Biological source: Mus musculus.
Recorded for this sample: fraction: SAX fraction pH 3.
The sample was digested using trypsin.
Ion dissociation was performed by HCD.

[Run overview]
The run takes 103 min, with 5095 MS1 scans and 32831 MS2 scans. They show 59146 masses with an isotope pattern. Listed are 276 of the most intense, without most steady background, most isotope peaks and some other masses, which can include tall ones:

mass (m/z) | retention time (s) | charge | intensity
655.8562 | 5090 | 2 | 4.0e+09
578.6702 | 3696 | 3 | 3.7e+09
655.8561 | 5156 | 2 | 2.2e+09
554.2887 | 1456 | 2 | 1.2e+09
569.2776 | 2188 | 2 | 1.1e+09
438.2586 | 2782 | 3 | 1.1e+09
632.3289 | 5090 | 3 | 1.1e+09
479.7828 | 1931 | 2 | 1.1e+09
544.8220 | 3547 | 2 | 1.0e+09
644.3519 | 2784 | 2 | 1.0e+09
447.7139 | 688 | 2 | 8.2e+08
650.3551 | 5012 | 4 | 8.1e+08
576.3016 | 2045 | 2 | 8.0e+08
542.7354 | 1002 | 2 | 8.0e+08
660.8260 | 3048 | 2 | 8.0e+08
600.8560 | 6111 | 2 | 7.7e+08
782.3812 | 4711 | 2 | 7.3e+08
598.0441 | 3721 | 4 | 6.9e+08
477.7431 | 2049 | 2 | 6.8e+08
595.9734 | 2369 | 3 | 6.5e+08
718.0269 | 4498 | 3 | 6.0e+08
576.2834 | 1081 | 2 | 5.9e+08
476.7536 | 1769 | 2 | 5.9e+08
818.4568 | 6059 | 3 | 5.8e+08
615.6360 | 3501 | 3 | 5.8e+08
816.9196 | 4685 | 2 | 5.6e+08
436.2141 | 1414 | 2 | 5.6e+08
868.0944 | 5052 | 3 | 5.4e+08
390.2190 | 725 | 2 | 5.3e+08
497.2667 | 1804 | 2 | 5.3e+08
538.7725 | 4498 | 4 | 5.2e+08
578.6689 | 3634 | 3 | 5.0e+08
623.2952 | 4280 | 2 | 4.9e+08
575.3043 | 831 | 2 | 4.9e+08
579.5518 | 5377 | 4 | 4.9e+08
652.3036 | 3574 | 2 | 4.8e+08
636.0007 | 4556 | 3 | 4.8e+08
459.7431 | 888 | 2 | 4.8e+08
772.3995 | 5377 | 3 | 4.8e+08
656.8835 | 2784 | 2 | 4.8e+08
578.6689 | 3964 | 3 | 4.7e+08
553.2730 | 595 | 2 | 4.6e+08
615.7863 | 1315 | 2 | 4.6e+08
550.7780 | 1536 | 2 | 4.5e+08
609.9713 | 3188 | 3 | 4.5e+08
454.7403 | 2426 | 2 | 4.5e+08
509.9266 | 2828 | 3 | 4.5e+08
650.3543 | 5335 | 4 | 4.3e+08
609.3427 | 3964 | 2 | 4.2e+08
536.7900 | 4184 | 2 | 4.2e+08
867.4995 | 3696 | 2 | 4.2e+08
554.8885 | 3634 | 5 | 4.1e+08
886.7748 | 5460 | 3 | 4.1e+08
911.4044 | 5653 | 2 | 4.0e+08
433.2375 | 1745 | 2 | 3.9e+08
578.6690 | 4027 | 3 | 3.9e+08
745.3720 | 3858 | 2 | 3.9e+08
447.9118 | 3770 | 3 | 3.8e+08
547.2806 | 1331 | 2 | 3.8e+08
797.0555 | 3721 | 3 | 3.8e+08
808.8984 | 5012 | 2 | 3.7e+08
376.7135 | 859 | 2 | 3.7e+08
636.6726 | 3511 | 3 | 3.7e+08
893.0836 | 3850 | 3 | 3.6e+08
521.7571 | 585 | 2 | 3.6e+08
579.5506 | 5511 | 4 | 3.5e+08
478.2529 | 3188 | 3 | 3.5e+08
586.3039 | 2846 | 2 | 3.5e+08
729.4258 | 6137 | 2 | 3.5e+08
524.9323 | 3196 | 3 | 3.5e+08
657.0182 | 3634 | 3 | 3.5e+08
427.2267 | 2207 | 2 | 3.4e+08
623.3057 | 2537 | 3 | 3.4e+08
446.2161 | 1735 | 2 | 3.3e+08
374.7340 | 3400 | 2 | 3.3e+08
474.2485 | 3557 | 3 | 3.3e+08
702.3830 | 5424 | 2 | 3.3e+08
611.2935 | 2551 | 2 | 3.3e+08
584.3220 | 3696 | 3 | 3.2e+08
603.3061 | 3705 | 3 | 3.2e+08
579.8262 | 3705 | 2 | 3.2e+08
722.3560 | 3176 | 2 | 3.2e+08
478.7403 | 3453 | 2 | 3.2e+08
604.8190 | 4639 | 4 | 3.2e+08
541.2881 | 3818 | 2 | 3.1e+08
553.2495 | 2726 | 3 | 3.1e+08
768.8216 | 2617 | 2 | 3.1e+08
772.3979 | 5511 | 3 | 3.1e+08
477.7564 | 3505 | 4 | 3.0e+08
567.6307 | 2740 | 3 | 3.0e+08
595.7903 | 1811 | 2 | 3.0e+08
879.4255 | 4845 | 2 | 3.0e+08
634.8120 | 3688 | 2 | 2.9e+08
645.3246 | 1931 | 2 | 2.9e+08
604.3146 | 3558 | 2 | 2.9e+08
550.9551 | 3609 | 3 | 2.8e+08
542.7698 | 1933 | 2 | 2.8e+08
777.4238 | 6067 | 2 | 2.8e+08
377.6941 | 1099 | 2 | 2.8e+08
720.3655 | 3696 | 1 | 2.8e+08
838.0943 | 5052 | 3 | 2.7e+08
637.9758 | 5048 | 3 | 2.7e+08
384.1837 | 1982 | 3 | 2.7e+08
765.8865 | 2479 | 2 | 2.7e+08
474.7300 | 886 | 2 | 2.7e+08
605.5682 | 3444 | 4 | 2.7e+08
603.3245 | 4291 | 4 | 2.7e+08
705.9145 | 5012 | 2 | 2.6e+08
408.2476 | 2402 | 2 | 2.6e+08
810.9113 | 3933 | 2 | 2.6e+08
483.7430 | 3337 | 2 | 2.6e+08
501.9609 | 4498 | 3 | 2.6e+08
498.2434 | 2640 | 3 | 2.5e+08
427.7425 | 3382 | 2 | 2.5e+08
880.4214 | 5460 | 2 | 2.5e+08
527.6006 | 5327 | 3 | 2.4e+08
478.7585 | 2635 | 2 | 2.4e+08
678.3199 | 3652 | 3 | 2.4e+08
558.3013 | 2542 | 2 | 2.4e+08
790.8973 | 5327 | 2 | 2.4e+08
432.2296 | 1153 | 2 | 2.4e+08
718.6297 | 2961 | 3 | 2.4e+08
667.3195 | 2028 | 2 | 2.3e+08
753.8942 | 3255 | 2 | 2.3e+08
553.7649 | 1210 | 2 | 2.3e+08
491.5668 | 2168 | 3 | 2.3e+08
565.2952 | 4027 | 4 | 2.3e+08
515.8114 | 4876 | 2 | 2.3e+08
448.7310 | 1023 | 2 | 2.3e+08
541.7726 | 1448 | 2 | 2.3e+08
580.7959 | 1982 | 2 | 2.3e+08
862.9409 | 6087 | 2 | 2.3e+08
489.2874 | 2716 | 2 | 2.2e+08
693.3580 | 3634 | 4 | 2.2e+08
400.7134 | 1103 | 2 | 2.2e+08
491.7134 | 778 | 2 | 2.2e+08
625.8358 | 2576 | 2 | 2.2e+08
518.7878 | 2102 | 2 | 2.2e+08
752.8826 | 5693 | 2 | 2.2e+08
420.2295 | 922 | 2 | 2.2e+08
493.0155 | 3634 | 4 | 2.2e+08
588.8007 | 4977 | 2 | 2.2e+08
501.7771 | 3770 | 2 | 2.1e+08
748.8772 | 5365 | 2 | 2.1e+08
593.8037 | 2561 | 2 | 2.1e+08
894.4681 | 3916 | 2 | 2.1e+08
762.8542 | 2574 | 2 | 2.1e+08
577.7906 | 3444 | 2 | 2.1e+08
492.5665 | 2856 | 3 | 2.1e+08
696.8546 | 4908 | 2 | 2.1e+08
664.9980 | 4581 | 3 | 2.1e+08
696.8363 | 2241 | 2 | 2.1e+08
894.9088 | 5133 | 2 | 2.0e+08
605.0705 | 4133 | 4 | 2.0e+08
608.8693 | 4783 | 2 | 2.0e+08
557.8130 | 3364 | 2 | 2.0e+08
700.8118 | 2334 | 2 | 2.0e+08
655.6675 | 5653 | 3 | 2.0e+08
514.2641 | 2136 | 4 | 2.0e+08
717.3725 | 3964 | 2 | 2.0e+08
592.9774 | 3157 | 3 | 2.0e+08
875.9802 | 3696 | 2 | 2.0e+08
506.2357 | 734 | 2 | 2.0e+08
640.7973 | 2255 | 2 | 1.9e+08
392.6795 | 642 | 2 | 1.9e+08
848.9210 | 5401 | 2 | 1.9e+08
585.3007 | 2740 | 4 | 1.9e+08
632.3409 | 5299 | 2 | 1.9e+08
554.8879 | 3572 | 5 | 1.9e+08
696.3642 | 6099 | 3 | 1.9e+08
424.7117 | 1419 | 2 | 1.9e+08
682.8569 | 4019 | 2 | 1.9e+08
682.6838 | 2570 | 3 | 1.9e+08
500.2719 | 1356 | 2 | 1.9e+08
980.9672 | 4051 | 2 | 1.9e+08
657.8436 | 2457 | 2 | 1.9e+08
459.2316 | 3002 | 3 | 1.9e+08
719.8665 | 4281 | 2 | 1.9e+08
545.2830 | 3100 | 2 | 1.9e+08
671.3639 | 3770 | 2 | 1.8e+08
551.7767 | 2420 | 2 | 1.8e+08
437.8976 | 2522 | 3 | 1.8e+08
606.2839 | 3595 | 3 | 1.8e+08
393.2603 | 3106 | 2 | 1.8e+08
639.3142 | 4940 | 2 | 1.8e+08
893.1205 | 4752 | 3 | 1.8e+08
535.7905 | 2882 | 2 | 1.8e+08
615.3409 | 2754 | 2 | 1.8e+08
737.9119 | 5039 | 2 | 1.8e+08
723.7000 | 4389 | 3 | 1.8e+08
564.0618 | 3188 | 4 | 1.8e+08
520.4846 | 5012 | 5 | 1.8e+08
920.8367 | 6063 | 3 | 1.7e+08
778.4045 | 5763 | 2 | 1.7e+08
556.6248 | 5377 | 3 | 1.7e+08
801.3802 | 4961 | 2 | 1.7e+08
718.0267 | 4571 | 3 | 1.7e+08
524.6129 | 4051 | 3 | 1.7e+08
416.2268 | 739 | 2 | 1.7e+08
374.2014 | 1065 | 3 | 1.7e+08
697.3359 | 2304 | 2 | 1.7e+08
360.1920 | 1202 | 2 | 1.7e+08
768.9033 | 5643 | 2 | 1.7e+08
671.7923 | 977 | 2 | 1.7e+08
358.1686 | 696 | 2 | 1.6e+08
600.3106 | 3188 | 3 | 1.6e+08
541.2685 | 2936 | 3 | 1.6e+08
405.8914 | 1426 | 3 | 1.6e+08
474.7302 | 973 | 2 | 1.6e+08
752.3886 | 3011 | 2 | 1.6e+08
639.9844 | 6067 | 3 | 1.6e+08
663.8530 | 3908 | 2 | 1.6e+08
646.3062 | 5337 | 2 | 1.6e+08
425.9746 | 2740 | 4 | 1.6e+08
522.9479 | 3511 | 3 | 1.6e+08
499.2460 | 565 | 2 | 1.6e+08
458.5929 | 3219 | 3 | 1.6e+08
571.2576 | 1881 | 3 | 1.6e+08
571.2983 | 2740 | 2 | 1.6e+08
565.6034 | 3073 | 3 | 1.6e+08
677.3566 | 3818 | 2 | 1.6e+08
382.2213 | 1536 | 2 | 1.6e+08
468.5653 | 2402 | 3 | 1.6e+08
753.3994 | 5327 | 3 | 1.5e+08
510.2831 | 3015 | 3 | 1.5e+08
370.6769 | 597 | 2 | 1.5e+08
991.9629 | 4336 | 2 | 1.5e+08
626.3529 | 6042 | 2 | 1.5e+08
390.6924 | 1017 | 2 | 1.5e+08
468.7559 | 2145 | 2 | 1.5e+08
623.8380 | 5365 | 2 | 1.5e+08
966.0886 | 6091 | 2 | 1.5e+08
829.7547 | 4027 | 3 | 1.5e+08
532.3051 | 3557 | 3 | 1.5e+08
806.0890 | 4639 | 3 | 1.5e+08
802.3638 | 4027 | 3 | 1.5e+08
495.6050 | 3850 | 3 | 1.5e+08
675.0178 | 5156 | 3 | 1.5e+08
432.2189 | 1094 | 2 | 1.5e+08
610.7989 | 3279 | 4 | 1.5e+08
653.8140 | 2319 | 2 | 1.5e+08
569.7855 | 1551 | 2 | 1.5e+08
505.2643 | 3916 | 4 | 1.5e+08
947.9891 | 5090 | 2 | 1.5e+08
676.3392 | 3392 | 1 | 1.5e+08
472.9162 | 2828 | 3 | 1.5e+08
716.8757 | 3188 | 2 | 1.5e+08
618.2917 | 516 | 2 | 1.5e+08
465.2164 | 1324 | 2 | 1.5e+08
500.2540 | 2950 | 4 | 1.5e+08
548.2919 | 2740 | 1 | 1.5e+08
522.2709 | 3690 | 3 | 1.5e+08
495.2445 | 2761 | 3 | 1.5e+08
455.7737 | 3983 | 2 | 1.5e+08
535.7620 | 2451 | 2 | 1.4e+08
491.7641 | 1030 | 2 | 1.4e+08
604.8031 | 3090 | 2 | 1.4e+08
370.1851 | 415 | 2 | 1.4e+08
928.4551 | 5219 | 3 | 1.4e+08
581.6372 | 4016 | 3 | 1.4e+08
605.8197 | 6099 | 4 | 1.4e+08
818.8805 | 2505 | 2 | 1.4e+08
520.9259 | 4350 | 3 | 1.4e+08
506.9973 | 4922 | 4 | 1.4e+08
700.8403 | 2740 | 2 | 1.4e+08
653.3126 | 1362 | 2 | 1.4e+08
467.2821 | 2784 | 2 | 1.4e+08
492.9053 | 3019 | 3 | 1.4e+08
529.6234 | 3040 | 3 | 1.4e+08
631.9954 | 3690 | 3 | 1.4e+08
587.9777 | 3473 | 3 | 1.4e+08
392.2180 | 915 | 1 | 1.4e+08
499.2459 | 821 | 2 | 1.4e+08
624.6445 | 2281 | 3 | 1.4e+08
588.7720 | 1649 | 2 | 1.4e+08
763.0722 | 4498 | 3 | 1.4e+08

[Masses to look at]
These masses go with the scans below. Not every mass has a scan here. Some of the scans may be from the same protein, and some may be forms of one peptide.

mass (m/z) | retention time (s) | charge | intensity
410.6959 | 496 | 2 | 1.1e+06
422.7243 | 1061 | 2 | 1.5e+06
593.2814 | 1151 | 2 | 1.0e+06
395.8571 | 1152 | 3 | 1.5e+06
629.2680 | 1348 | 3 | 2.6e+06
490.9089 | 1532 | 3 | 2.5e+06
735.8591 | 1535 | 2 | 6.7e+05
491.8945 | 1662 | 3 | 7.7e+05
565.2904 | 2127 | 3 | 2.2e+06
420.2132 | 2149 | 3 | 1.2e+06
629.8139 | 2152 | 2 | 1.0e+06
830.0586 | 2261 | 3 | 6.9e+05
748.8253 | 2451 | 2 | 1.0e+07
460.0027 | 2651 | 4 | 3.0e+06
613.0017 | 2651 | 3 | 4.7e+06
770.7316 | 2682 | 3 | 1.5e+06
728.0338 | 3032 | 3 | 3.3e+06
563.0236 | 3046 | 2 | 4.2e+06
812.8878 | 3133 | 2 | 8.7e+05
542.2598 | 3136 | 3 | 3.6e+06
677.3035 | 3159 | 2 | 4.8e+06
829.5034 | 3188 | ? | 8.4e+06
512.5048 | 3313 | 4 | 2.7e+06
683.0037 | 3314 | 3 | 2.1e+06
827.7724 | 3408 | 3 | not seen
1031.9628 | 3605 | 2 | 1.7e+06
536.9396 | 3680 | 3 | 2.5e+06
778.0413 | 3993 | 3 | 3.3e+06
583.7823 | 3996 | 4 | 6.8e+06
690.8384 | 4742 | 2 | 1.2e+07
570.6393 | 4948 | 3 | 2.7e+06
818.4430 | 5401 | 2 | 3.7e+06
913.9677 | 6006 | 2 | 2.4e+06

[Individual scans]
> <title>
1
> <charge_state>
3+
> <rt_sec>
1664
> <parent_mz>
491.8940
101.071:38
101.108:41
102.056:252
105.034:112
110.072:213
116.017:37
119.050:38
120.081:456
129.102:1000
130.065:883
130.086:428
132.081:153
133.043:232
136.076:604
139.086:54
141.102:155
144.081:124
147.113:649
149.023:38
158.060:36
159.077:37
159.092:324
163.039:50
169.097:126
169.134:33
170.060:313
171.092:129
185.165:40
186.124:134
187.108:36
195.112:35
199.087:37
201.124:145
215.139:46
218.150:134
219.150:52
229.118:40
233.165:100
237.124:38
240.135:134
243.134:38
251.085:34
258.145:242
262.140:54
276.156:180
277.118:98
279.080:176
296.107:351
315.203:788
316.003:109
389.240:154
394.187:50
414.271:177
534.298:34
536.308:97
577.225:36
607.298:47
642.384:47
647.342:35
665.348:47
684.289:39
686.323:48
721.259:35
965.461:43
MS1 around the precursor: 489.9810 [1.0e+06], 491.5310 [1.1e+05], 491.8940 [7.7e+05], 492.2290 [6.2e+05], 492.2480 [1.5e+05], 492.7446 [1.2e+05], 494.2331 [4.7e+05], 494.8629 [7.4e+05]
Possible sequences:
* C(cam)YGKNDAEFLEK, 0.99
From: Ileal sodium/bile acid cotransporter (Slc10a2, P70172)
Explained peaks: 101.108 [imm(K)], 102.056 [imm(E)], 120.081 [imm(F)], 129.102 [y1-H2O+], 130.086 [y1-NH3+], 133.043 [a1+], 136.076 [imm(Y)], 147.113 [y1+], 258.145 [y2-H2O+], 276.156 [y2+], 296.107 [a2+], 389.240 [y3+], 536.308 [y4+], 647.342 [y5-H2O+], 665.348 [y5+], 721.259 [b6-NH3+], 965.461 [y8+]

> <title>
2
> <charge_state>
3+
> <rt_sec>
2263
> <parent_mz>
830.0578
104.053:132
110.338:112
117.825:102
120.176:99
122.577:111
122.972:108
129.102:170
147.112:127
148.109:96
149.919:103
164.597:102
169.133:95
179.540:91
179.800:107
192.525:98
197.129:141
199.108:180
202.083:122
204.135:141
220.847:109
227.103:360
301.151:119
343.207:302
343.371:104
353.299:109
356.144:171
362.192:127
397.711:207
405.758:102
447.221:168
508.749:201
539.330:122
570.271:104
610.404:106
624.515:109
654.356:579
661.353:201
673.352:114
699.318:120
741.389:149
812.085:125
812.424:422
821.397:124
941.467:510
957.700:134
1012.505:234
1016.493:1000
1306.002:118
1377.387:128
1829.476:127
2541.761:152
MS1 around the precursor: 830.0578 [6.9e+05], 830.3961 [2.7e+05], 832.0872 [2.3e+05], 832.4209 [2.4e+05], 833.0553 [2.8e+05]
Possible sequences:
* RSVPVDSAEAQSGGMPEETLENGK, 0.99
From: ATP-dependent RNA helicase DDX18 (Ddx18, Q8K363)
Explained peaks: 104.053 [imm(M)], 129.102 [y1-H2O+], 147.112 [y1+], 169.133 [internal VP-CO], 197.129 [internal VP], 199.108 [internal PE-CO], 202.083 [internal SGG], 204.135 [y2+], 227.103 [internal PE], 301.151 [y3-NH3+], 343.207 [b3+], 356.144 [internal PEE], 362.192 [b7-H2O++], 397.711 [b8-H2O++], 447.221 [y4+], 508.749 [y9++], 539.330 [b5+], 654.356 [b6+], 661.353 [y6+], 699.318 [internal PEETLE], 741.389 [b7+], 812.424 [b8+], 941.467 [b9+], 1012.505 [b10+], 1016.493 [y9+]

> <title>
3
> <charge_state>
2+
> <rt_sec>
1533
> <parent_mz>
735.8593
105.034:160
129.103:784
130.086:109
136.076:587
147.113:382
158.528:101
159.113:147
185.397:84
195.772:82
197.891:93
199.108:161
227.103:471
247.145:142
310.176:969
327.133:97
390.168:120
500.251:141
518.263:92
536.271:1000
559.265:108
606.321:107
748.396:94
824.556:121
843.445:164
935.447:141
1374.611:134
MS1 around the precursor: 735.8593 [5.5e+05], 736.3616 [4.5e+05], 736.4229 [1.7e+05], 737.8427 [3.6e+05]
Possible sequences:
* KSVQYDDVPEYK, 0.90
From: CD166 antigen (Alcam, Q61490)
Explained peaks: 129.103 [y1-H2O+], 130.086 [y1-NH3+], 136.076 [imm(Y)], 147.113 [y1+], 199.108 [b2-NH3+], 227.103 [internal PE], 310.176 [y2+], 390.168 [internal PEY], 518.263 [y4-H2O+], 536.271 [y4+], 606.321 [b5+], 935.447 [b8+]

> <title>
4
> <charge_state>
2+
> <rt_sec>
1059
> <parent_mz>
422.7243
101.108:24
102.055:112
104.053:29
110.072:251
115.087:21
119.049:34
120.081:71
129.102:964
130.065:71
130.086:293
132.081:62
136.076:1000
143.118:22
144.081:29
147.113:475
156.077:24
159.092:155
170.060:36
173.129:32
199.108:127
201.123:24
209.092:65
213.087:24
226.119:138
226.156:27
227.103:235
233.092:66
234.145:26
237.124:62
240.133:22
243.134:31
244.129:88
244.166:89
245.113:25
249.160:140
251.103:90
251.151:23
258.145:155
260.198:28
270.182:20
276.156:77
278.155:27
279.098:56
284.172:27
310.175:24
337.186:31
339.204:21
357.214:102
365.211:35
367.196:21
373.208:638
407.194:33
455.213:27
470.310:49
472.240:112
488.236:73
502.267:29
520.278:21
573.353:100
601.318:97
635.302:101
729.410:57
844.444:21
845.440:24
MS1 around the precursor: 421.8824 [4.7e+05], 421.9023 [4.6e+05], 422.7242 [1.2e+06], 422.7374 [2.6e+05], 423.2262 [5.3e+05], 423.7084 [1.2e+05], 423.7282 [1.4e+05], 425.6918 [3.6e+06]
Possible sequences:
* KDPEDIK, 0.70
* something else, 0.30
From: Sorting nexin-15 (Snx15, Q91WE1), if the peptide is right
Explained peaks: 101.108 [a1+], 102.055 [imm(E)], 129.102 [y1-H2O+], 130.086 [y1-NH3+], 147.113 [y1+], 226.119 [b2-H2O+], 227.103 [b2-NH3+], 244.129 [b2+], 260.198 [y2+], 357.214 [y3-H2O+], 455.213 [internal PEDI], 601.318 [y5+], 844.444 [parent+]

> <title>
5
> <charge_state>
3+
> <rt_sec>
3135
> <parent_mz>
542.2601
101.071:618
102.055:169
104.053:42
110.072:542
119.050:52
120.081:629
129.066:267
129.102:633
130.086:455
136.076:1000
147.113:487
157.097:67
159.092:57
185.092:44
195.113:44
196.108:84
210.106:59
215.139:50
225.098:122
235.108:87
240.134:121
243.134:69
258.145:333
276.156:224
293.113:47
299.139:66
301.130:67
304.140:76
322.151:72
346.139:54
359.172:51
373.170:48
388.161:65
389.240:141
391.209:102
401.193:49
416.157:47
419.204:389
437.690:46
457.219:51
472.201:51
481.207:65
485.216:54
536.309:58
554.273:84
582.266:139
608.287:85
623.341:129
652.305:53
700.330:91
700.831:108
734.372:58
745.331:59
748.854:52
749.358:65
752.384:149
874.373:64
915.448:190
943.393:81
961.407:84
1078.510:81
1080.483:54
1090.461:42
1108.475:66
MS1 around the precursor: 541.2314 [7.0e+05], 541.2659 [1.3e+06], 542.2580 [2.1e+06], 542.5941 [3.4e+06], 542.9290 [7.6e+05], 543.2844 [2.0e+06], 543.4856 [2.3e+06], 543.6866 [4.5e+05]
Possible sequences:
* GAPPSHYYESFLEK, 0.99
From: Signal-transducing adaptor protein 2 (Stap2, Q8R0L1)
Explained peaks: 101.071 [a2+], 102.055 [imm(E)], 110.072 [imm(H)], 120.081 [imm(F)], 129.066 [b2+], 129.102 [y1-H2O+], 130.086 [y1-NH3+], 136.076 [imm(Y)], 147.113 [y1+], 157.097 [internal PS-CO], 185.092 [internal PS], 195.113 [internal PP], 215.139 [internal LE-CO], 225.098 [internal SH], 235.108 [internal SF], 243.134 [internal LE], 258.145 [y2-H2O+], 276.156 [y2+], 293.113 [internal YE], 301.130 [internal HY], 304.140 [internal PSH-H2O], 322.151 [internal PSH], 388.161 [internal SHY], 389.240 [y3+], 419.204 [internal PPSH], 485.216 [internal PSHY], 536.309 [y4+], 582.266 [internal PPSHY], 608.287 [y9++], 623.341 [y5+], 700.330 [y11++], 700.831 [y11++ M+1], 734.372 [y6-H2O+], 745.331 [internal PPSHYY], 748.854 [y12++], 749.358 [y12++ M+1], 752.384 [y6+], 915.448 [y7+], 1078.510 [y8+]

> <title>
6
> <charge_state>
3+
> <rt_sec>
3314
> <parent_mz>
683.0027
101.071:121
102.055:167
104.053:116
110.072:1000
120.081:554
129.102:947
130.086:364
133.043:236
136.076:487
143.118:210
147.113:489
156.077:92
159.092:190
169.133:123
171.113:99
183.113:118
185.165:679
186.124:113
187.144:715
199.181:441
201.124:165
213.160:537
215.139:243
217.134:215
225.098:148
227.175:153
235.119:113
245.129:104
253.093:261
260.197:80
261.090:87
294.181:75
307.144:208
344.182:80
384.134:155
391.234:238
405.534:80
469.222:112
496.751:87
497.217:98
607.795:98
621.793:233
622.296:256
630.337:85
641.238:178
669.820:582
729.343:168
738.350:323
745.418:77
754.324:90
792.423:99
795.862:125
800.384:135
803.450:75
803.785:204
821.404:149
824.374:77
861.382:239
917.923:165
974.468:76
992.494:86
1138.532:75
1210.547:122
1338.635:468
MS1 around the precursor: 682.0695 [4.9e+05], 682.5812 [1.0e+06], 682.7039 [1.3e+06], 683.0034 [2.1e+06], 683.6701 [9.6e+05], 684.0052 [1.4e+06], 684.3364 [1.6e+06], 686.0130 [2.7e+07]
Possible sequences:
* VLIMDHPSMRILSSC(cam)C(cam)K, 0.99
From: Syntaxin-binding protein 2 (Stxbp2, Q64324)
Explained peaks: 104.053 [imm(M)], 110.072 [imm(H)], 129.102 [y1-H2O+], 130.086 [y1-NH3+], 133.043 [imm(C(cam))], 147.113 [y1+], 185.165 [a2+], 213.160 [b2+], 307.144 [y2+], 384.134 [internal MDH], 497.217 [internal IMDH], 641.238 [y5+], 669.820 [y11++], 729.343 [y12-H2O++], 738.350 [y12++], 754.324 [y6+], 795.862 [y13++], 861.382 [y14++], 917.923 [y15++], 974.468 [y16++], 1338.635 [y11+]

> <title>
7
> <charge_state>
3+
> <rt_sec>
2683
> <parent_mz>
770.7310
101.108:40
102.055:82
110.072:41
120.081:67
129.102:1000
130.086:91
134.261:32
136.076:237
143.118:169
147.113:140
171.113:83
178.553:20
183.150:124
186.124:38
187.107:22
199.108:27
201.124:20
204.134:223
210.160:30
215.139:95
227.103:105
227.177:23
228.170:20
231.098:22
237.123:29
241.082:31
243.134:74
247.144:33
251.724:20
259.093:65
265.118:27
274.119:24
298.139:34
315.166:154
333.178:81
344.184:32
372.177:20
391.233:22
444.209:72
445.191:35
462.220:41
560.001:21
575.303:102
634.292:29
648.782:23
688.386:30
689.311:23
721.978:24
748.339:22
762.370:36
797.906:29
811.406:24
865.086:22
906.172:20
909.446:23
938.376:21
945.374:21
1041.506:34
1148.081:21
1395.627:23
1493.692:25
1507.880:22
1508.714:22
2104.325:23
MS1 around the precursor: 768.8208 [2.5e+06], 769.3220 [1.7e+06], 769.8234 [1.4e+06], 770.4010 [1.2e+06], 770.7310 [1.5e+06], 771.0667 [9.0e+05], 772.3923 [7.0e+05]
Possible sequences:
* KVYTGPNRAEYNEVLLEEGK via the M+1 peak, 0.90
From: Receptor-interacting serine/threonine-protein kinase 1 (Ripk1, Q60855)
Explained peaks: 101.108 [a1+], 102.055 [imm(E)], 129.102 [y1-H2O+], 130.086 [y1-NH3+], 136.076 [imm(Y)], 147.113 [y1+], 186.124 [y2-H2O+], 187.107 [y2-NH3+], 204.134 [y2+], 210.160 [b2-H2O+], 228.170 [b2+], 315.166 [y3-H2O+], 333.178 [y3+], 372.177 [internal LEE], 391.233 [b3+], 444.209 [y4-H2O+], 445.191 [y4-NH3+], 462.220 [y4+], 575.303 [y5+], 688.386 [y6+], 811.406 [b14++], 909.446 [y16++], 1041.506 [y18++]

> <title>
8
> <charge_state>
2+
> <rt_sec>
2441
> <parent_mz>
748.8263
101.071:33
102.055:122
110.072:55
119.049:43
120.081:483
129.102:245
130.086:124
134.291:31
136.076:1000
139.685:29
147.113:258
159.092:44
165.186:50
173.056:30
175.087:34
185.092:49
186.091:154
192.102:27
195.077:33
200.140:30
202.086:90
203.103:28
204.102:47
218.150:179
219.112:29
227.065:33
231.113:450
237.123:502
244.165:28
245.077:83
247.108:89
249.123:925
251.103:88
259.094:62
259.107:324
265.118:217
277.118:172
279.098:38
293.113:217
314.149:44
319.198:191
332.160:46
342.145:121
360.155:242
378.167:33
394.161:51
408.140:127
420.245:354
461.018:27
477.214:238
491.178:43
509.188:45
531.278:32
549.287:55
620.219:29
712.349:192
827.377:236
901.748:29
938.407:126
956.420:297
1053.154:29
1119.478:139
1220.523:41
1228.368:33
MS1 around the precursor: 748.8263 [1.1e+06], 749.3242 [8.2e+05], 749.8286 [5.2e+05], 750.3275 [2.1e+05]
Possible sequences:
* EFTYEDYETTAK, 0.99
From: Purine nucleoside phosphorylase (Pnp, P23492)
Explained peaks: 102.055 [a1+], 120.081 [imm(F)], 129.102 [y1-H2O+], 130.086 [y1-NH3+], 136.076 [imm(Y)], 147.113 [y1+], 185.092 [internal TT-H2O], 200.140 [y2-H2O+], 203.103 [internal TT], 218.150 [y2+], 227.065 [internal ED-H2O], 237.123 [internal TY-CO], 245.077 [internal ED], 247.108 [internal TY-H2O], 249.123 [a2+], 251.103 [internal DY-CO], 259.107 [b2-H2O+], 265.118 [internal TY], 277.118 [b2+], 279.098 [internal DY], 293.113 [internal YE], 319.198 [y3+], 360.155 [b3-H2O+], 378.167 [b3+], 394.161 [internal TYE], 408.140 [internal YED], 420.245 [y4+], 509.188 [internal TYED], 531.278 [y5-H2O+], 549.287 [y5+], 712.349 [y6+], 827.377 [y7+], 938.407 [y8-H2O+], 956.420 [y8+], 1119.478 [y9+], 1220.523 [y10+]

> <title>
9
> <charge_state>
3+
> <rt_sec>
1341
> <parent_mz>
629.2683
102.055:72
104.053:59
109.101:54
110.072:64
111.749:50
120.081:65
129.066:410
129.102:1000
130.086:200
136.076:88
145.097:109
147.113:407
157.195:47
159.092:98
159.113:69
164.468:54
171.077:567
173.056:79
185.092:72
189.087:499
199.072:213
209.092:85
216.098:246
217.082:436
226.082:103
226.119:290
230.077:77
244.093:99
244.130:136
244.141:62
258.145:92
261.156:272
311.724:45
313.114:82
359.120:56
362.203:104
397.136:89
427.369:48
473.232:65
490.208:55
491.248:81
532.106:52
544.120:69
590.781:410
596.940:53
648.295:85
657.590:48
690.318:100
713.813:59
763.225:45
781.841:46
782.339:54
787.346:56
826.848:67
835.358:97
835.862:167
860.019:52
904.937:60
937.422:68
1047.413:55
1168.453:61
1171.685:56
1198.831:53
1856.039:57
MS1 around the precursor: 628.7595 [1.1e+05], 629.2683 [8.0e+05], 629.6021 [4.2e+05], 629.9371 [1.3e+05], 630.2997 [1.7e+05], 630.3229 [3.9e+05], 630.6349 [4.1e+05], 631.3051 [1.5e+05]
Possible sequences:
* TDNEMDSRPSFDETNK, 0.99
From: Ileal sodium/bile acid cotransporter (Slc10a2, P70172)
Explained peaks: 102.055 [imm(E)], 104.053 [imm(M)], 120.081 [imm(F)], 129.102 [y1-H2O+], 130.086 [y1-NH3+], 147.113 [y1+], 189.087 [a2+], 199.072 [b2-H2O+], 217.082 [b2+], 244.130 [y2-NH3+], 261.156 [y2+], 313.114 [b3-H2O+], 359.120 [internal DNE], 362.203 [y3+], 473.232 [y4-H2O+], 490.208 [internal MDSR], 491.248 [y4+], 590.781 [y10++], 648.295 [y11++], 713.813 [y12++], 826.848 [y14-NH3++], 835.358 [y14++], 835.862 [y14++ M+1], 937.422 [y8+]

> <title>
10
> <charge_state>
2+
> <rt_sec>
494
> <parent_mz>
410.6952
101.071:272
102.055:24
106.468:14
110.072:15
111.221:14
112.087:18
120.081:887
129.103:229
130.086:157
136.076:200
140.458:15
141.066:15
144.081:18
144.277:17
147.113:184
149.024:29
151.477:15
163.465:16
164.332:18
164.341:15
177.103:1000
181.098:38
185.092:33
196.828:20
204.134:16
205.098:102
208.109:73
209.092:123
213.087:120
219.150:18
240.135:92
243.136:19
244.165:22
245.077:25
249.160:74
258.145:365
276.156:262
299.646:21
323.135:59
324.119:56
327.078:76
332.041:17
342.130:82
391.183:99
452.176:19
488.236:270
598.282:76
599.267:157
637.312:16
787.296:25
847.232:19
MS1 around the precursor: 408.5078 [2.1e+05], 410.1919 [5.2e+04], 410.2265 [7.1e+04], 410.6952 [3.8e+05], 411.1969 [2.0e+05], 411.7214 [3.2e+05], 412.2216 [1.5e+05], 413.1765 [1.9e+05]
Possible sequences:
* GFQPDEK, 0.99
From: Ileal sodium/bile acid cotransporter (Slc10a2, P70172)
Explained peaks: 101.071 [imm(Q)], 102.055 [imm(E)], 120.081 [imm(F)], 129.103 [y1-H2O+], 130.086 [y1-NH3+], 147.113 [y1+], 177.103 [a2+], 185.092 [internal PD-CO], 205.098 [b2+], 213.087 [internal PD], 245.077 [internal DE], 258.145 [y2-H2O+], 276.156 [y2+], 299.646 [y5-H2O++], 324.119 [internal PDE-H2O], 342.130 [internal PDE], 391.183 [y3+], 488.236 [y4+], 598.282 [y5-H2O+], 599.267 [y5-NH3+]

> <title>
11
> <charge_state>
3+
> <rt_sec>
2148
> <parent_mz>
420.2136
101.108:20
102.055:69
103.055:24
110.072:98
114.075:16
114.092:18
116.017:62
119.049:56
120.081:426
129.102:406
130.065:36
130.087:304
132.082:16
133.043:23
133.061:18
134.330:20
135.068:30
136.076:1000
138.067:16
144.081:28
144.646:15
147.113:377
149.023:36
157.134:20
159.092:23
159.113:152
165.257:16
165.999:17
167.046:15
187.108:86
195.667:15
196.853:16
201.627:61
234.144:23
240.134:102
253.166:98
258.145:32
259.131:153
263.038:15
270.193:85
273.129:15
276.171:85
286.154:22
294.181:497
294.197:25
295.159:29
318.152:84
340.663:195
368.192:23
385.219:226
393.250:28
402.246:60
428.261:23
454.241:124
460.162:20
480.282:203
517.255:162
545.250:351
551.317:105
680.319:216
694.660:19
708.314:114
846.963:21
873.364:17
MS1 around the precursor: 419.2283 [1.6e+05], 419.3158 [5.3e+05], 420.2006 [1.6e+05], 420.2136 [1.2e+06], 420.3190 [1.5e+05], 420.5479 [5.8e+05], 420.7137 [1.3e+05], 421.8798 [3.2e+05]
Possible sequences:
* LRDC(cam)YASVFK, 0.99
From: CTP synthase 2 (Ctps2, P70303)
Explained peaks: 101.108 [imm(K)], 120.081 [imm(F)], 129.102 [y1-H2O+], 130.087 [y1-NH3+], 133.043 [imm(C(cam))], 136.076 [imm(Y)], 147.113 [y1+], 159.113 [internal SV-CO], 187.108 [internal SV], 240.134 [internal ASV-H2O], 253.166 [b2-NH3+], 258.145 [internal ASV], 270.193 [b2+], 273.129 [b4++], 276.171 [y2-H2O+], 294.181 [y2+], 368.192 [b3-NH3+], 385.219 [b3+], 393.250 [y3+], 480.282 [y4+], 517.255 [a4+], 545.250 [b4+], 551.317 [y5+], 680.319 [a5+], 708.314 [b5+]

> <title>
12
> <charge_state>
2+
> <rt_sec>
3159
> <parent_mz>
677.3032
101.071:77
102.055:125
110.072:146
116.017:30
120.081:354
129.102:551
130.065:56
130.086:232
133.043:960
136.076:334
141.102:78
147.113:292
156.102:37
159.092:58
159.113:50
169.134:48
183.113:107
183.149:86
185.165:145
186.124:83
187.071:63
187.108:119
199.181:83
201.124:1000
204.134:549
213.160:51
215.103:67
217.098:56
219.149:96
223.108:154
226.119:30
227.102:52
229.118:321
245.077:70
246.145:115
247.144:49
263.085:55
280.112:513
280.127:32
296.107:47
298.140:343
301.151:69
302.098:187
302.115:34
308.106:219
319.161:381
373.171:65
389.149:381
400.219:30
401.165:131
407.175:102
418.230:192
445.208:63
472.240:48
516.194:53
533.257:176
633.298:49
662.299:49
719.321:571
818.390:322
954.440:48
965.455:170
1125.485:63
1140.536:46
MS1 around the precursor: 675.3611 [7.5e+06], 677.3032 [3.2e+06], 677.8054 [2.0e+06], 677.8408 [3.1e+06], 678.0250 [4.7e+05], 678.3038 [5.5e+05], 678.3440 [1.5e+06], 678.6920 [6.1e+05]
Possible sequences:
* DLC(cam)FVGEDVDGK, 0.99
From: CTP synthase 2 (Ctps2, P70303)
Explained peaks: 102.055 [imm(E)], 120.081 [imm(F)], 129.102 [y1-H2O+], 130.086 [y1-NH3+], 133.043 [imm(C(cam))], 147.113 [y1+], 186.124 [y2-H2O+], 187.071 [internal GE], 187.108 [y2-NH3+], 201.124 [a2+], 204.134 [y2+], 215.103 [internal DV], 219.149 [internal FV-CO], 229.118 [b2+], 245.077 [internal ED], 247.144 [internal FV], 280.112 [internal C(cam)F-CO], 301.151 [y3-H2O+], 302.098 [internal GED], 308.106 [internal C(cam)F], 319.161 [y3+], 389.149 [b3+], 400.219 [y4-H2O+], 401.165 [internal VGED], 407.175 [internal C(cam)FV], 418.230 [y4+], 533.257 [y5+], 662.299 [y6+], 719.321 [y7+], 818.390 [y8+], 965.455 [y9+], 1125.485 [y10+]

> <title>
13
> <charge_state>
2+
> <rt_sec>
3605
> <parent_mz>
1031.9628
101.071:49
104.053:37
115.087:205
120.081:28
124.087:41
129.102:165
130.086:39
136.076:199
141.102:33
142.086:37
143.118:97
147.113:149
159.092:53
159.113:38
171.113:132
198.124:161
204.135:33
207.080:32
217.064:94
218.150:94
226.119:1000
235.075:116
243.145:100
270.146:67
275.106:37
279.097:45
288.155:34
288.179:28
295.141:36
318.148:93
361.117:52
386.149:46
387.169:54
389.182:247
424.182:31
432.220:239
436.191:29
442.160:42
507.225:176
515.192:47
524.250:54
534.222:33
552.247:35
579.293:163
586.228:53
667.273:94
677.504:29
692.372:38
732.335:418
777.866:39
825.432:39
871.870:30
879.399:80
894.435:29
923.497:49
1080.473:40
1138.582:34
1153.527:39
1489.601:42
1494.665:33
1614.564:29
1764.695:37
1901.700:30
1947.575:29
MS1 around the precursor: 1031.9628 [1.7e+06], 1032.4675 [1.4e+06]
Possible sequences: no reliable match
Part of the spectrum fits: AVM(ox)SYGGDLSNGSDLFGGNGK/2 at m/z 1031.46, with 147.113 [y1+], 171.113 [b2+], 204.135 [y2+], 318.148 [b3+], 432.220 [y5+], 579.293 [y6+], 692.372 [y7+], 894.435 [y9+]

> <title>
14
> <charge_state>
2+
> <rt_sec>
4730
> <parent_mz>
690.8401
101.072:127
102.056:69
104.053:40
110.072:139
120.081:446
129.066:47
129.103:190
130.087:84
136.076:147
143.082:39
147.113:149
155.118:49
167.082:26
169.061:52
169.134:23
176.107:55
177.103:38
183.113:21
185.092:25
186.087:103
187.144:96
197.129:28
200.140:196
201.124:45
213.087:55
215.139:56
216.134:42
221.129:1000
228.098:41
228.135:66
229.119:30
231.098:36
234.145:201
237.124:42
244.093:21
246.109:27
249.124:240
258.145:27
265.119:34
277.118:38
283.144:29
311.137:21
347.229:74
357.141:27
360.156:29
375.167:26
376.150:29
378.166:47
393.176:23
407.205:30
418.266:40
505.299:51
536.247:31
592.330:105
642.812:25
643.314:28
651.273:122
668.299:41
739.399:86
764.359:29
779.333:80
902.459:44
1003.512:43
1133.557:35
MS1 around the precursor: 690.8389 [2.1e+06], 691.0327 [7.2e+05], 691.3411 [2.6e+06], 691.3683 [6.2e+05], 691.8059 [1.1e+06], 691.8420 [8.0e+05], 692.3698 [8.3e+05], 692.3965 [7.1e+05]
Possible sequences:
* TFETYFSSALSK, 0.99
From: Type 2 lactosamine alpha-2,3-sialyltransferase (St3gal6, Q8VIB3)
Explained peaks: 102.056 [imm(E)], 120.081 [imm(F)], 129.103 [y1-H2O+], 130.087 [y1-NH3+], 136.076 [imm(Y)], 147.113 [y1+], 183.113 [internal LS-H2O], 201.124 [internal LS], 213.087 [internal ET-H2O], 216.134 [y2-H2O+], 221.129 [a2+], 228.098 [internal SSA-H2O], 231.098 [internal ET], 234.145 [y2+], 237.124 [internal TY-CO], 246.109 [internal SSA], 249.124 [b2+], 265.119 [internal TY], 277.118 [internal FE], 283.144 [internal YF-CO], 311.137 [internal YF], 347.229 [y3+], 360.156 [b3-H2O+], 378.166 [b3+], 393.176 [internal FSSA], 418.266 [y4+], 505.299 [y5+], 592.330 [y6+], 739.399 [y7+], 902.459 [y8+], 1003.512 [y9+]

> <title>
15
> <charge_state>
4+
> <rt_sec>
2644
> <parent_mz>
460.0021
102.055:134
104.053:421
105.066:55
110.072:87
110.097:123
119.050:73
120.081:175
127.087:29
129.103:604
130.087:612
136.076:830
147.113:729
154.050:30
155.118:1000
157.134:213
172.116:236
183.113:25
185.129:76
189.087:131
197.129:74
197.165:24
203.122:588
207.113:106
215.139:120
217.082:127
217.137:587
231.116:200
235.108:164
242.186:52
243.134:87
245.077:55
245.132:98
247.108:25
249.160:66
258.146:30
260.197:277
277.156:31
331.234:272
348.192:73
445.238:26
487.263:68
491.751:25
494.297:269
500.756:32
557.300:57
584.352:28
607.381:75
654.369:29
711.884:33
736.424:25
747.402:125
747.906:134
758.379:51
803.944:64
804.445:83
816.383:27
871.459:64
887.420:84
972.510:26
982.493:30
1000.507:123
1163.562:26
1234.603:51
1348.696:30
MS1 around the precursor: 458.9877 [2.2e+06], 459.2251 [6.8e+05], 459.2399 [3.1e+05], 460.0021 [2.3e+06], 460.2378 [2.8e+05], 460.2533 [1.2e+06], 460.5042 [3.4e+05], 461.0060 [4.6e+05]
Possible sequences:
* VMLADRKGTEELYAIK, 0.99
From: Protein kinase C alpha type (Prkca, P20444)
Explained peaks: 102.055 [imm(E)], 104.053 [imm(M)], 129.103 [y1-H2O+], 130.087 [y1-NH3+], 136.076 [imm(Y)], 147.113 [y1+], 157.134 [internal LA-CO], 185.129 [internal LA], 203.122 [a2+], 207.113 [internal YA-CO], 215.139 [internal EL-CO], 217.137 [internal ML-CO], 231.116 [b2+], 235.108 [internal YA], 242.186 [y2-H2O+], 243.134 [internal EL], 245.132 [internal ML], 249.160 [internal LY-CO], 260.197 [y2+], 277.156 [internal LY], 331.234 [y3+], 348.192 [internal LYA], 494.297 [y4+], 607.381 [y5+], 654.369 [y11++], 711.884 [y12++], 736.424 [y6+], 747.402 [y13++], 747.906 [y13++ M+1], 803.944 [y14++], 804.445 [y14++ M+1]

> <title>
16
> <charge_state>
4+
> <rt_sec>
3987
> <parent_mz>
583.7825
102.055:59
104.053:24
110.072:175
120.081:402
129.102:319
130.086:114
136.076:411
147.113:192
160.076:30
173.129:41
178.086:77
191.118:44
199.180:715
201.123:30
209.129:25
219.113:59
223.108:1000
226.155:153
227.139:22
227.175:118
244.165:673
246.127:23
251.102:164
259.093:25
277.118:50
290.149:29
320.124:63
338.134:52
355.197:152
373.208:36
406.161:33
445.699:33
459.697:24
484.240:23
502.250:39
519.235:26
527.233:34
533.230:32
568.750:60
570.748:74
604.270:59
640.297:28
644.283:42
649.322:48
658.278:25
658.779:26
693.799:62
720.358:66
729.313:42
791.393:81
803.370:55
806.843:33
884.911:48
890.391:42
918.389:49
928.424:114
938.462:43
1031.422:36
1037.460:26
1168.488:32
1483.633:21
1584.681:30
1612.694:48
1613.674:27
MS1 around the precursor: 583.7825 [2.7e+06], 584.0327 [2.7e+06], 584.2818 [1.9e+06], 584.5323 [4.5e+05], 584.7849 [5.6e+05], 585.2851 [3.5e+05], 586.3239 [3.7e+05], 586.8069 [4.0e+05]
Possible sequences:
* LISYSYMERGGHFAAFEEPK, 0.99
From: Epoxide hydrolase 1 (Ephx1, Q9D379)
Explained peaks: 102.055 [imm(E)], 104.053 [imm(M)], 110.072 [imm(H)], 120.081 [imm(F)], 129.102 [y1-H2O+], 130.086 [y1-NH3+], 136.076 [imm(Y)], 147.113 [y1+], 173.129 [internal IS-CO], 191.118 [internal FA-CO], 199.180 [a2+], 201.123 [internal IS], 219.113 [internal FA], 223.108 [internal SY-CO], 226.155 [y2-H2O+], 227.139 [y2-NH3+], 227.175 [b2+], 244.165 [y2+], 251.102 [internal SY], 259.093 [internal EE], 277.118 [internal FE], 290.149 [internal FAA], 320.124 [internal SYS-H2O], 338.134 [internal SYS], 355.197 [y3-H2O+], 373.208 [y3+], 406.161 [internal FEE], 484.240 [y4-H2O+], 502.250 [y4+], 649.322 [y5+], 720.358 [y6+], 791.393 [y7+], 803.370 [y14++], 884.911 [y15++], 928.424 [y16++], 938.462 [y8+]

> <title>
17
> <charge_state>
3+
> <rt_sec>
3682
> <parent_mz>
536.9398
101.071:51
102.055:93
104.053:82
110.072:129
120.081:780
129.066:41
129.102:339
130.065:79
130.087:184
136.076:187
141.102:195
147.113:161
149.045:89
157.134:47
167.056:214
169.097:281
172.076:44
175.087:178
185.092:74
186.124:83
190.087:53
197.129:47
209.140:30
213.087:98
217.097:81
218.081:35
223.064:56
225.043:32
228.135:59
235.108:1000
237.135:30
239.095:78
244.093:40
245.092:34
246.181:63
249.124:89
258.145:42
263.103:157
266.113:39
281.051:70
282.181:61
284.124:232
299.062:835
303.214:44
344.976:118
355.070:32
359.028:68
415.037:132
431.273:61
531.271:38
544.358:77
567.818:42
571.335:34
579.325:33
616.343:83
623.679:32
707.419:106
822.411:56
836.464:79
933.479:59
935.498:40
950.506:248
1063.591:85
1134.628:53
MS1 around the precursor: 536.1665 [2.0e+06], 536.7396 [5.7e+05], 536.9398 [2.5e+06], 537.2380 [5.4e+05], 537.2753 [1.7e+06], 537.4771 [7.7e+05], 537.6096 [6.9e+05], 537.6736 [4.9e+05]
Possible sequences:
* DFDPAINEYLQRK, 0.99
From: Fructose-1,6-bisphosphatase 1 (Fbp1, Q9QXD6)
Explained peaks: 101.071 [imm(Q)], 102.055 [imm(E)], 120.081 [imm(F)], 129.102 [y1-H2O+], 130.087 [y1-NH3+], 136.076 [imm(Y)], 141.102 [internal PA-CO], 147.113 [y1+], 169.097 [internal PA], 185.092 [internal DP-CO], 213.087 [internal DP], 228.135 [internal IN], 235.108 [a2+], 244.093 [internal NE], 245.092 [b2-H2O+], 263.103 [b2+], 282.181 [internal PAI], 284.124 [internal DPA], 303.214 [y2+], 431.273 [y3+], 544.358 [y4+], 567.818 [y9++], 616.343 [y10++], 707.419 [y5+], 836.464 [y6+], 933.479 [y7-NH3+], 950.506 [y7+], 1063.591 [y8+], 1134.628 [y9+]

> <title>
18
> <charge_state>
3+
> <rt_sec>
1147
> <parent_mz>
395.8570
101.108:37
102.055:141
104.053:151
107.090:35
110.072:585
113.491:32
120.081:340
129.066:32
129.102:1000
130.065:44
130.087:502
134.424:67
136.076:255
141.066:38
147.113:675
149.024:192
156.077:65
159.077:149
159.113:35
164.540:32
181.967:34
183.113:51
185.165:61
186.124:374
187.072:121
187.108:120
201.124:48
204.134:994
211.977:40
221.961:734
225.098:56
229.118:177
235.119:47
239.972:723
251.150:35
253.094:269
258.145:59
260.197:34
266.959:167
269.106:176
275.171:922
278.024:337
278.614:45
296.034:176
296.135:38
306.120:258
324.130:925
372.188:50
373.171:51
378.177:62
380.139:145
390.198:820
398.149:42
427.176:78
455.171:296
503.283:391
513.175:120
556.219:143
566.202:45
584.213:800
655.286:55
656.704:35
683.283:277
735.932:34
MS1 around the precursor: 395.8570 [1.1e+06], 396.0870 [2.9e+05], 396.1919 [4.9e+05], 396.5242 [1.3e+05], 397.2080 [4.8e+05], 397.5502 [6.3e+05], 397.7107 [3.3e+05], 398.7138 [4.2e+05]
Possible sequences:
* AN(deam)HMEVLDAGK, 0.98
From: Purine nucleoside phosphorylase (Pnp, P23492)
Explained peaks: 101.108 [imm(K)], 102.055 [imm(E)], 104.053 [imm(M)], 110.072 [imm(H)], 129.066 [internal AG], 129.102 [y1-H2O+], 130.087 [y1-NH3+], 147.113 [y1+], 159.077 [a2+], 186.124 [y2-H2O+], 187.072 [b2+], 187.108 [y2-NH3+], 201.124 [internal EV-CO], 204.134 [y2+], 225.098 [internal N(deam)H-CO], 229.118 [internal EV], 253.094 [internal N(deam)H], 258.145 [y3-NH3+], 269.106 [internal HM], 275.171 [y3+], 296.135 [a3+], 306.120 [b3-H2O+], 324.130 [b3+], 372.188 [y4-H2O+], 373.171 [y4-NH3+], 380.139 [internal HME-H2O], 390.198 [y4+], 398.149 [internal HME], 427.176 [a4+], 455.171 [b4+], 503.283 [y5+], 513.175 [internal N(deam)HME], 556.219 [a5+], 566.202 [b5-H2O+], 584.213 [b5+], 655.286 [a6+], 683.283 [b6+]

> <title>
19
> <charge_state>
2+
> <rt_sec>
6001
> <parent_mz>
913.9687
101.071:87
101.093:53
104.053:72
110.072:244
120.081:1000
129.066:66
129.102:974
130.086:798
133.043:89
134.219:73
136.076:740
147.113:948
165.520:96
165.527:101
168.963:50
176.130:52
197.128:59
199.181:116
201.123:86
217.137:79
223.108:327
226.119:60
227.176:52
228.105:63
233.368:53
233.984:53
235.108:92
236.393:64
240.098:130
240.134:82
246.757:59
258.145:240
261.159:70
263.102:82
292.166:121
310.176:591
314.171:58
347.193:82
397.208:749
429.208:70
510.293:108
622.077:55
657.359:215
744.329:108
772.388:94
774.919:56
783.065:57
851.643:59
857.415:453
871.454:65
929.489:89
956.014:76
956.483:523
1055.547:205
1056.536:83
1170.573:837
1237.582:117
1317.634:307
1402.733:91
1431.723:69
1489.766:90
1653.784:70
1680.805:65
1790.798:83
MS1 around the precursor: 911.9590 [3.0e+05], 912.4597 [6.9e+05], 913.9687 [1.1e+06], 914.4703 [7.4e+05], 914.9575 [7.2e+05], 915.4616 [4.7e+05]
Possible sequences:
* (ac)-SQSNRELVVDFLSYK, 0.99
From: Bcl-2-like protein 1 (Bcl2l1, Q64373)
Explained peaks: 101.071 [imm(Q)], 120.081 [imm(F)], 129.102 [y1-H2O+], 130.086 [y1-NH3+], 136.076 [imm(Y)], 147.113 [y1+], 201.123 [internal LS], 235.108 [internal DF-CO], 240.098 [b2-H2O+], 261.159 [internal FL], 263.102 [internal DF], 292.166 [y2-H2O+], 310.176 [y2+], 314.171 [internal VVD], 397.208 [y3+], 429.208 [b7++], 510.293 [y4+], 657.359 [y5+], 744.329 [b6+], 772.388 [y6+], 857.415 [b7+], 871.454 [y7+], 956.483 [b8+], 1055.547 [b9+], 1170.573 [b10+], 1317.634 [b11+], 1680.805 [b14+]

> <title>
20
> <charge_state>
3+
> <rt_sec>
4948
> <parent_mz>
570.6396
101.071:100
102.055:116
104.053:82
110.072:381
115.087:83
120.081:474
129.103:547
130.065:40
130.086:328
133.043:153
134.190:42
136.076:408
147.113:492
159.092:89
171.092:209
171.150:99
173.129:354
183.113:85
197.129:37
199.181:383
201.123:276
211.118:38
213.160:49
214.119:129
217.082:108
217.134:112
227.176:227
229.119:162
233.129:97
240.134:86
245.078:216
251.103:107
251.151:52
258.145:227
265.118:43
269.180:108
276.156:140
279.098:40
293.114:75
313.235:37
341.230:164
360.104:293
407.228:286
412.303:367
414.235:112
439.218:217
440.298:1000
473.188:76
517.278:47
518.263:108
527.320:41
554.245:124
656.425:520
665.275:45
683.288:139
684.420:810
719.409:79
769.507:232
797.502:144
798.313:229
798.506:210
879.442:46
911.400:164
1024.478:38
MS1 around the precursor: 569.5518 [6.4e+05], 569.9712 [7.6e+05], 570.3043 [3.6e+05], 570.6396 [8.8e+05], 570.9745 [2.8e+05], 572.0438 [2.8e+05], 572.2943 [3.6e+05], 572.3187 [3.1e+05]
Possible sequences:
* RALVPFLLDEDYEK via the M+2 peak, 0.99
From: Signal-transducing adaptor protein 2 (Stap2, Q8R0L1)
Explained peaks: 102.055 [imm(E)], 120.081 [imm(F)], 129.103 [y1-H2O+], 130.086 [y1-NH3+], 136.076 [imm(Y)], 147.113 [y1+], 197.129 [internal VP], 199.181 [internal LL-CO], 201.123 [internal LD-CO], 211.118 [b2-NH3+], 213.160 [internal LV], 217.082 [internal DE-CO], 227.176 [internal LL], 229.119 [internal LD], 245.078 [internal DE], 251.103 [internal DY-CO], 258.145 [y2-H2O+], 265.118 [internal YE-CO], 269.180 [b5++], 276.156 [y2+], 279.098 [internal DY], 293.114 [internal YE], 313.235 [a3+], 341.230 [b3+], 360.104 [internal DED], 412.303 [a4+], 439.218 [y3+], 440.298 [b4+], 473.188 [internal LDED], 554.245 [y4+], 656.425 [a6+], 665.275 [y5-H2O+], 683.288 [y5+], 684.420 [b6+], 769.507 [a7+], 797.502 [b7+], 798.313 [y6+], 798.506 [b7+ M+1], 911.400 [y7+], 1024.478 [y8+]

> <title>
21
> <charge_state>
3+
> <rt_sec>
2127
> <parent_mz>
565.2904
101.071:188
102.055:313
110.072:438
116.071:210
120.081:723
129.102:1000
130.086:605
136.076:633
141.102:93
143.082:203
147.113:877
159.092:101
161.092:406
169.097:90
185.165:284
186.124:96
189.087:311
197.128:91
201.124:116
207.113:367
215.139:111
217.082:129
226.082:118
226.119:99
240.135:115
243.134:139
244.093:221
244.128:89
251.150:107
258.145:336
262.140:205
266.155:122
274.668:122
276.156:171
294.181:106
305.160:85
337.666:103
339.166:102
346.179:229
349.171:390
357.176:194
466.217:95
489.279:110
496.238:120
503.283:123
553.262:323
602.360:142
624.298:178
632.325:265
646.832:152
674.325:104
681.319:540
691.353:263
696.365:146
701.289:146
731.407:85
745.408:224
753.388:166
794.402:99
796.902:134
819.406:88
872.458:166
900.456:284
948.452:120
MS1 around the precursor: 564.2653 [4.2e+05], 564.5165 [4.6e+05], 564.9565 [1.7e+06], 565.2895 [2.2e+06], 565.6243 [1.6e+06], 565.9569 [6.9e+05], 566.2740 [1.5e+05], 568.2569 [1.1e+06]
Possible sequences:
* TSNVAREAALGAGFSDK, 0.99
From: Trifunctional enzyme subunit beta, mitochondrial (Hadhb, Q99JY0)
Explained peaks: 102.055 [imm(E)], 120.081 [imm(F)], 129.102 [y1-H2O+], 130.086 [y1-NH3+], 147.113 [y1+], 161.092 [a2+], 189.087 [b2+], 244.128 [y2-H2O+], 262.140 [y2+], 349.171 [y3+], 496.238 [y4+], 553.262 [y5+], 624.298 [y6+], 646.832 [y13++], 681.319 [y7+], 696.365 [y14++], 753.388 [y15++], 794.402 [y8+], 796.902 [y16++], 872.458 [a9+], 900.456 [b9+]

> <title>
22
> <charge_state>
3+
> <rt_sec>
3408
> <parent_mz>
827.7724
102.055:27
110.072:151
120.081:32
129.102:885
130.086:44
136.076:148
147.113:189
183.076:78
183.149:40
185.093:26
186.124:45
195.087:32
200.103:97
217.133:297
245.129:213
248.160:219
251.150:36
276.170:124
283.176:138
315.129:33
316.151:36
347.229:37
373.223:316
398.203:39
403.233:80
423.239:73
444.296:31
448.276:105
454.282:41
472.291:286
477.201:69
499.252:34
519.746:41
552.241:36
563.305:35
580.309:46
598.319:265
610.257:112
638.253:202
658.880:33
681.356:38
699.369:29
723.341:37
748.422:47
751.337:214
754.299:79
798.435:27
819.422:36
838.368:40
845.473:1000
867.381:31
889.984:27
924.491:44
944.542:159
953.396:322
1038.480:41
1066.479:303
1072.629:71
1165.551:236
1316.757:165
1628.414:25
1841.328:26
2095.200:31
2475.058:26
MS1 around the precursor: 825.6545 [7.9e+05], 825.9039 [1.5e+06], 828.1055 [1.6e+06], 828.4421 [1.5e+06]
Possible sequences:
* AQDEGHLSDIVPFKVPGKDTVTK, 0.99
From: Trifunctional enzyme subunit beta, mitochondrial (Hadhb, Q99JY0)
Explained peaks: 102.055 [imm(E)], 110.072 [imm(H)], 120.081 [imm(F)], 129.102 [y1-H2O+], 130.086 [y1-NH3+], 147.113 [y1+], 183.076 [b2-NH3+], 186.124 [internal GK], 195.087 [internal GH], 200.103 [b2+], 217.133 [internal PF-CO], 245.129 [internal PF], 248.160 [y2+], 251.150 [internal HL], 276.170 [internal FK], 283.176 [internal PGK], 315.129 [b3+], 316.151 [internal LSD], 347.229 [y3+], 373.223 [internal PFK], 398.203 [internal PGKD], 423.239 [y8++], 448.276 [y4+], 472.291 [internal VPFK], 477.201 [b9++], 499.252 [internal PGKDT], 563.305 [y5+], 598.319 [internal PGKDTV], 610.257 [a6+], 638.253 [b6+], 658.880 [y12++], 723.341 [a7+], 748.422 [y7+], 751.337 [b7+], 838.368 [b8+], 845.473 [y8+], 944.542 [y9+], 953.396 [b9+], 1038.480 [a10+], 1066.479 [b10+], 1072.629 [y10+], 1165.551 [b11+], 1316.757 [y12+]

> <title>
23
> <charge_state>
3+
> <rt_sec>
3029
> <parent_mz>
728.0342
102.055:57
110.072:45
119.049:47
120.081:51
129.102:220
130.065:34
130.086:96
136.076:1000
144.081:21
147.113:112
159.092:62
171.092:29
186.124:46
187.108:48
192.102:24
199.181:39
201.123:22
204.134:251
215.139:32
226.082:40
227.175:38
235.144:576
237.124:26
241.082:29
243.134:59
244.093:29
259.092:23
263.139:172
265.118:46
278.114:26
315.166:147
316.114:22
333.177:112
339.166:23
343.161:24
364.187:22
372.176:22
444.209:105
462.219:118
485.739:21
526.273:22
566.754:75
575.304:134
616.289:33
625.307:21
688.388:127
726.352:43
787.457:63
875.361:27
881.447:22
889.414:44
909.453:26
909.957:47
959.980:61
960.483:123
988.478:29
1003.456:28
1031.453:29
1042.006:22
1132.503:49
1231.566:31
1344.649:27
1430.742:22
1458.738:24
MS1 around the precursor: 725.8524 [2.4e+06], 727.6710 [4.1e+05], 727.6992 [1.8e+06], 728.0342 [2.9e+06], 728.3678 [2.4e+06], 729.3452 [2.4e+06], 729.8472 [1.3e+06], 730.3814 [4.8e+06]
Possible sequences:
* VYTGPNRAEYNEVLLEEGK via the M+1 peak, 0.95
From: Receptor-interacting serine/threonine-protein kinase 1 (Ripk1, Q60855)
Explained peaks: 102.055 [imm(E)], 129.102 [y1-H2O+], 130.086 [y1-NH3+], 136.076 [imm(Y)], 147.113 [y1+], 186.124 [y2-H2O+], 187.108 [y2-NH3+], 199.181 [internal LL-CO], 204.134 [y2+], 215.139 [internal LE-CO], 226.082 [internal NE-H2O], 227.175 [internal LL], 235.144 [a2+], 237.124 [internal YT-CO], 241.082 [internal EE-H2O], 243.134 [internal LE], 244.093 [internal NE], 259.092 [internal EE], 263.139 [b2+], 265.118 [internal YT], 278.114 [internal YN], 315.166 [y3-H2O+], 316.114 [internal EEG], 333.177 [y3+], 343.161 [internal NEV], 364.187 [b3+], 372.176 [internal LEE], 444.209 [y4-H2O+], 462.219 [y4+], 485.739 [b9-H2O++], 575.304 [y5+], 688.388 [y6+], 787.457 [y7+], 909.453 [y16++], 909.957 [y16++ M+1], 959.980 [y17++], 960.483 [y17++ M+1], 988.478 [b9+]

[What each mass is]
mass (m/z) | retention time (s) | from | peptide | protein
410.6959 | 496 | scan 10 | GFQPDEK | Slc10a2
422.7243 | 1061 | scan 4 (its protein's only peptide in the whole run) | KDPEDIK (uncertain) | Snx15, if the peptide is right (rests on one peptide)
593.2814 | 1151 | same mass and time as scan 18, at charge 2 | AN(deam)HMEVLDAGK | Pnp
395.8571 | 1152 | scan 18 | AN(deam)HMEVLDAGK | Pnp
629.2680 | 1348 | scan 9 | TDNEMDSRPSFDETNK | Slc10a2
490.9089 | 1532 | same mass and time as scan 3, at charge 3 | KSVQYDDVPEYK | Alcam
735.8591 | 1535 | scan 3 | KSVQYDDVPEYK | Alcam
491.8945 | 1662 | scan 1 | C(cam)YGKNDAEFLEK | Slc10a2
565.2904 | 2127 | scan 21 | TSNVAREAALGAGFSDK | Hadhb
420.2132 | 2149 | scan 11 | LRDC(cam)YASVFK | Ctps2
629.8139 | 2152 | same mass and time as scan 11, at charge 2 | LRDC(cam)YASVFK | Ctps2
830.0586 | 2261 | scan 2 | RSVPVDSAEAQSGGMPEETLENGK | Ddx18
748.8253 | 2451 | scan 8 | EFTYEDYETTAK | Pnp
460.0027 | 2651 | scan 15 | VMLADRKGTEELYAIK | Prkca
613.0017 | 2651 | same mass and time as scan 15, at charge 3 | VMLADRKGTEELYAIK | Prkca
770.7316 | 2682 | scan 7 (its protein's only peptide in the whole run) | KVYTGPNRAEYNEVLLEEGK via the M+1 peak | Ripk1 (rests on one peptide)
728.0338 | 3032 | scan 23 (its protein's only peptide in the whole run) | VYTGPNRAEYNEVLLEEGK via the M+1 peak | Ripk1 (rests on one peptide)
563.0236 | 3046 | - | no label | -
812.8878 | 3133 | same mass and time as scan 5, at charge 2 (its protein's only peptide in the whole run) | GAPPSHYYESFLEK | Stap2 (rests on one peptide)
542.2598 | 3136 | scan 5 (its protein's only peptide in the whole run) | GAPPSHYYESFLEK | Stap2 (rests on one peptide)
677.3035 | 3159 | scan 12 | DLC(cam)FVGEDVDGK | Ctps2
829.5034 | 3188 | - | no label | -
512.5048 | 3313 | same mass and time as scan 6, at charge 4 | VLIMDHPSMRILSSC(cam)C(cam)K | Stxbp2
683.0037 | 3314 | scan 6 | VLIMDHPSMRILSSC(cam)C(cam)K | Stxbp2
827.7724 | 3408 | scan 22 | AQDEGHLSDIVPFKVPGKDTVTK | Hadhb
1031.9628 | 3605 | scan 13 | no label | -
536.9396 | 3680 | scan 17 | DFDPAINEYLQRK | Fbp1
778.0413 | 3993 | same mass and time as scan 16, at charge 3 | LISYSYMERGGHFAAFEEPK | Ephx1
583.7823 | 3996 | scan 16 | LISYSYMERGGHFAAFEEPK | Ephx1
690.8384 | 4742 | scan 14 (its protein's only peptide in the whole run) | TFETYFSSALSK | St3gal6 (rests on one peptide)
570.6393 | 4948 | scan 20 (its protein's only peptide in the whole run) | RALVPFLLDEDYEK via the M+2 peak | Stap2 (rests on one peptide)
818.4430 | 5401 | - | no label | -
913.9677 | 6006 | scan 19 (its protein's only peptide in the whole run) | (ac)-SQSNRELVVDFLSYK | Bcl2l1 (rests on one peptide)

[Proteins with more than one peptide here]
- Scans 1, 9 and 10: 3 peptides of Ileal sodium/bile acid cotransporter (Slc10a2, P70172). These scans cover residues 314-348 of its 348 residues.
- Scans 5 and 20: 2 peptides of Signal-transducing adaptor protein 2 (Stap2, Q8R0L1). These scans cover residues 15-28 and 239-252 of its 411 residues.
- Scans 7 and 23: 2 peptides of Receptor-interacting serine/threonine-protein kinase 1 (Ripk1, Q60855). These scans cover residues 46-65 of its 656 residues.
- Scans 8 and 18: 2 peptides of Purine nucleoside phosphorylase (Pnp, P23492). These scans cover residues 4-15 and 255-265 of its 289 residues.
- Scans 11 and 12: 2 peptides of CTP synthase 2 (Ctps2, P70303). These scans cover residues 310-319 and 496-507 of its 586 residues.
- Scans 21 and 22: 2 peptides of Trifunctional enzyme subunit beta, mitochondrial (Hadhb, Q99JY0). These scans cover residues 113-129 and 256-278 of its 475 residues.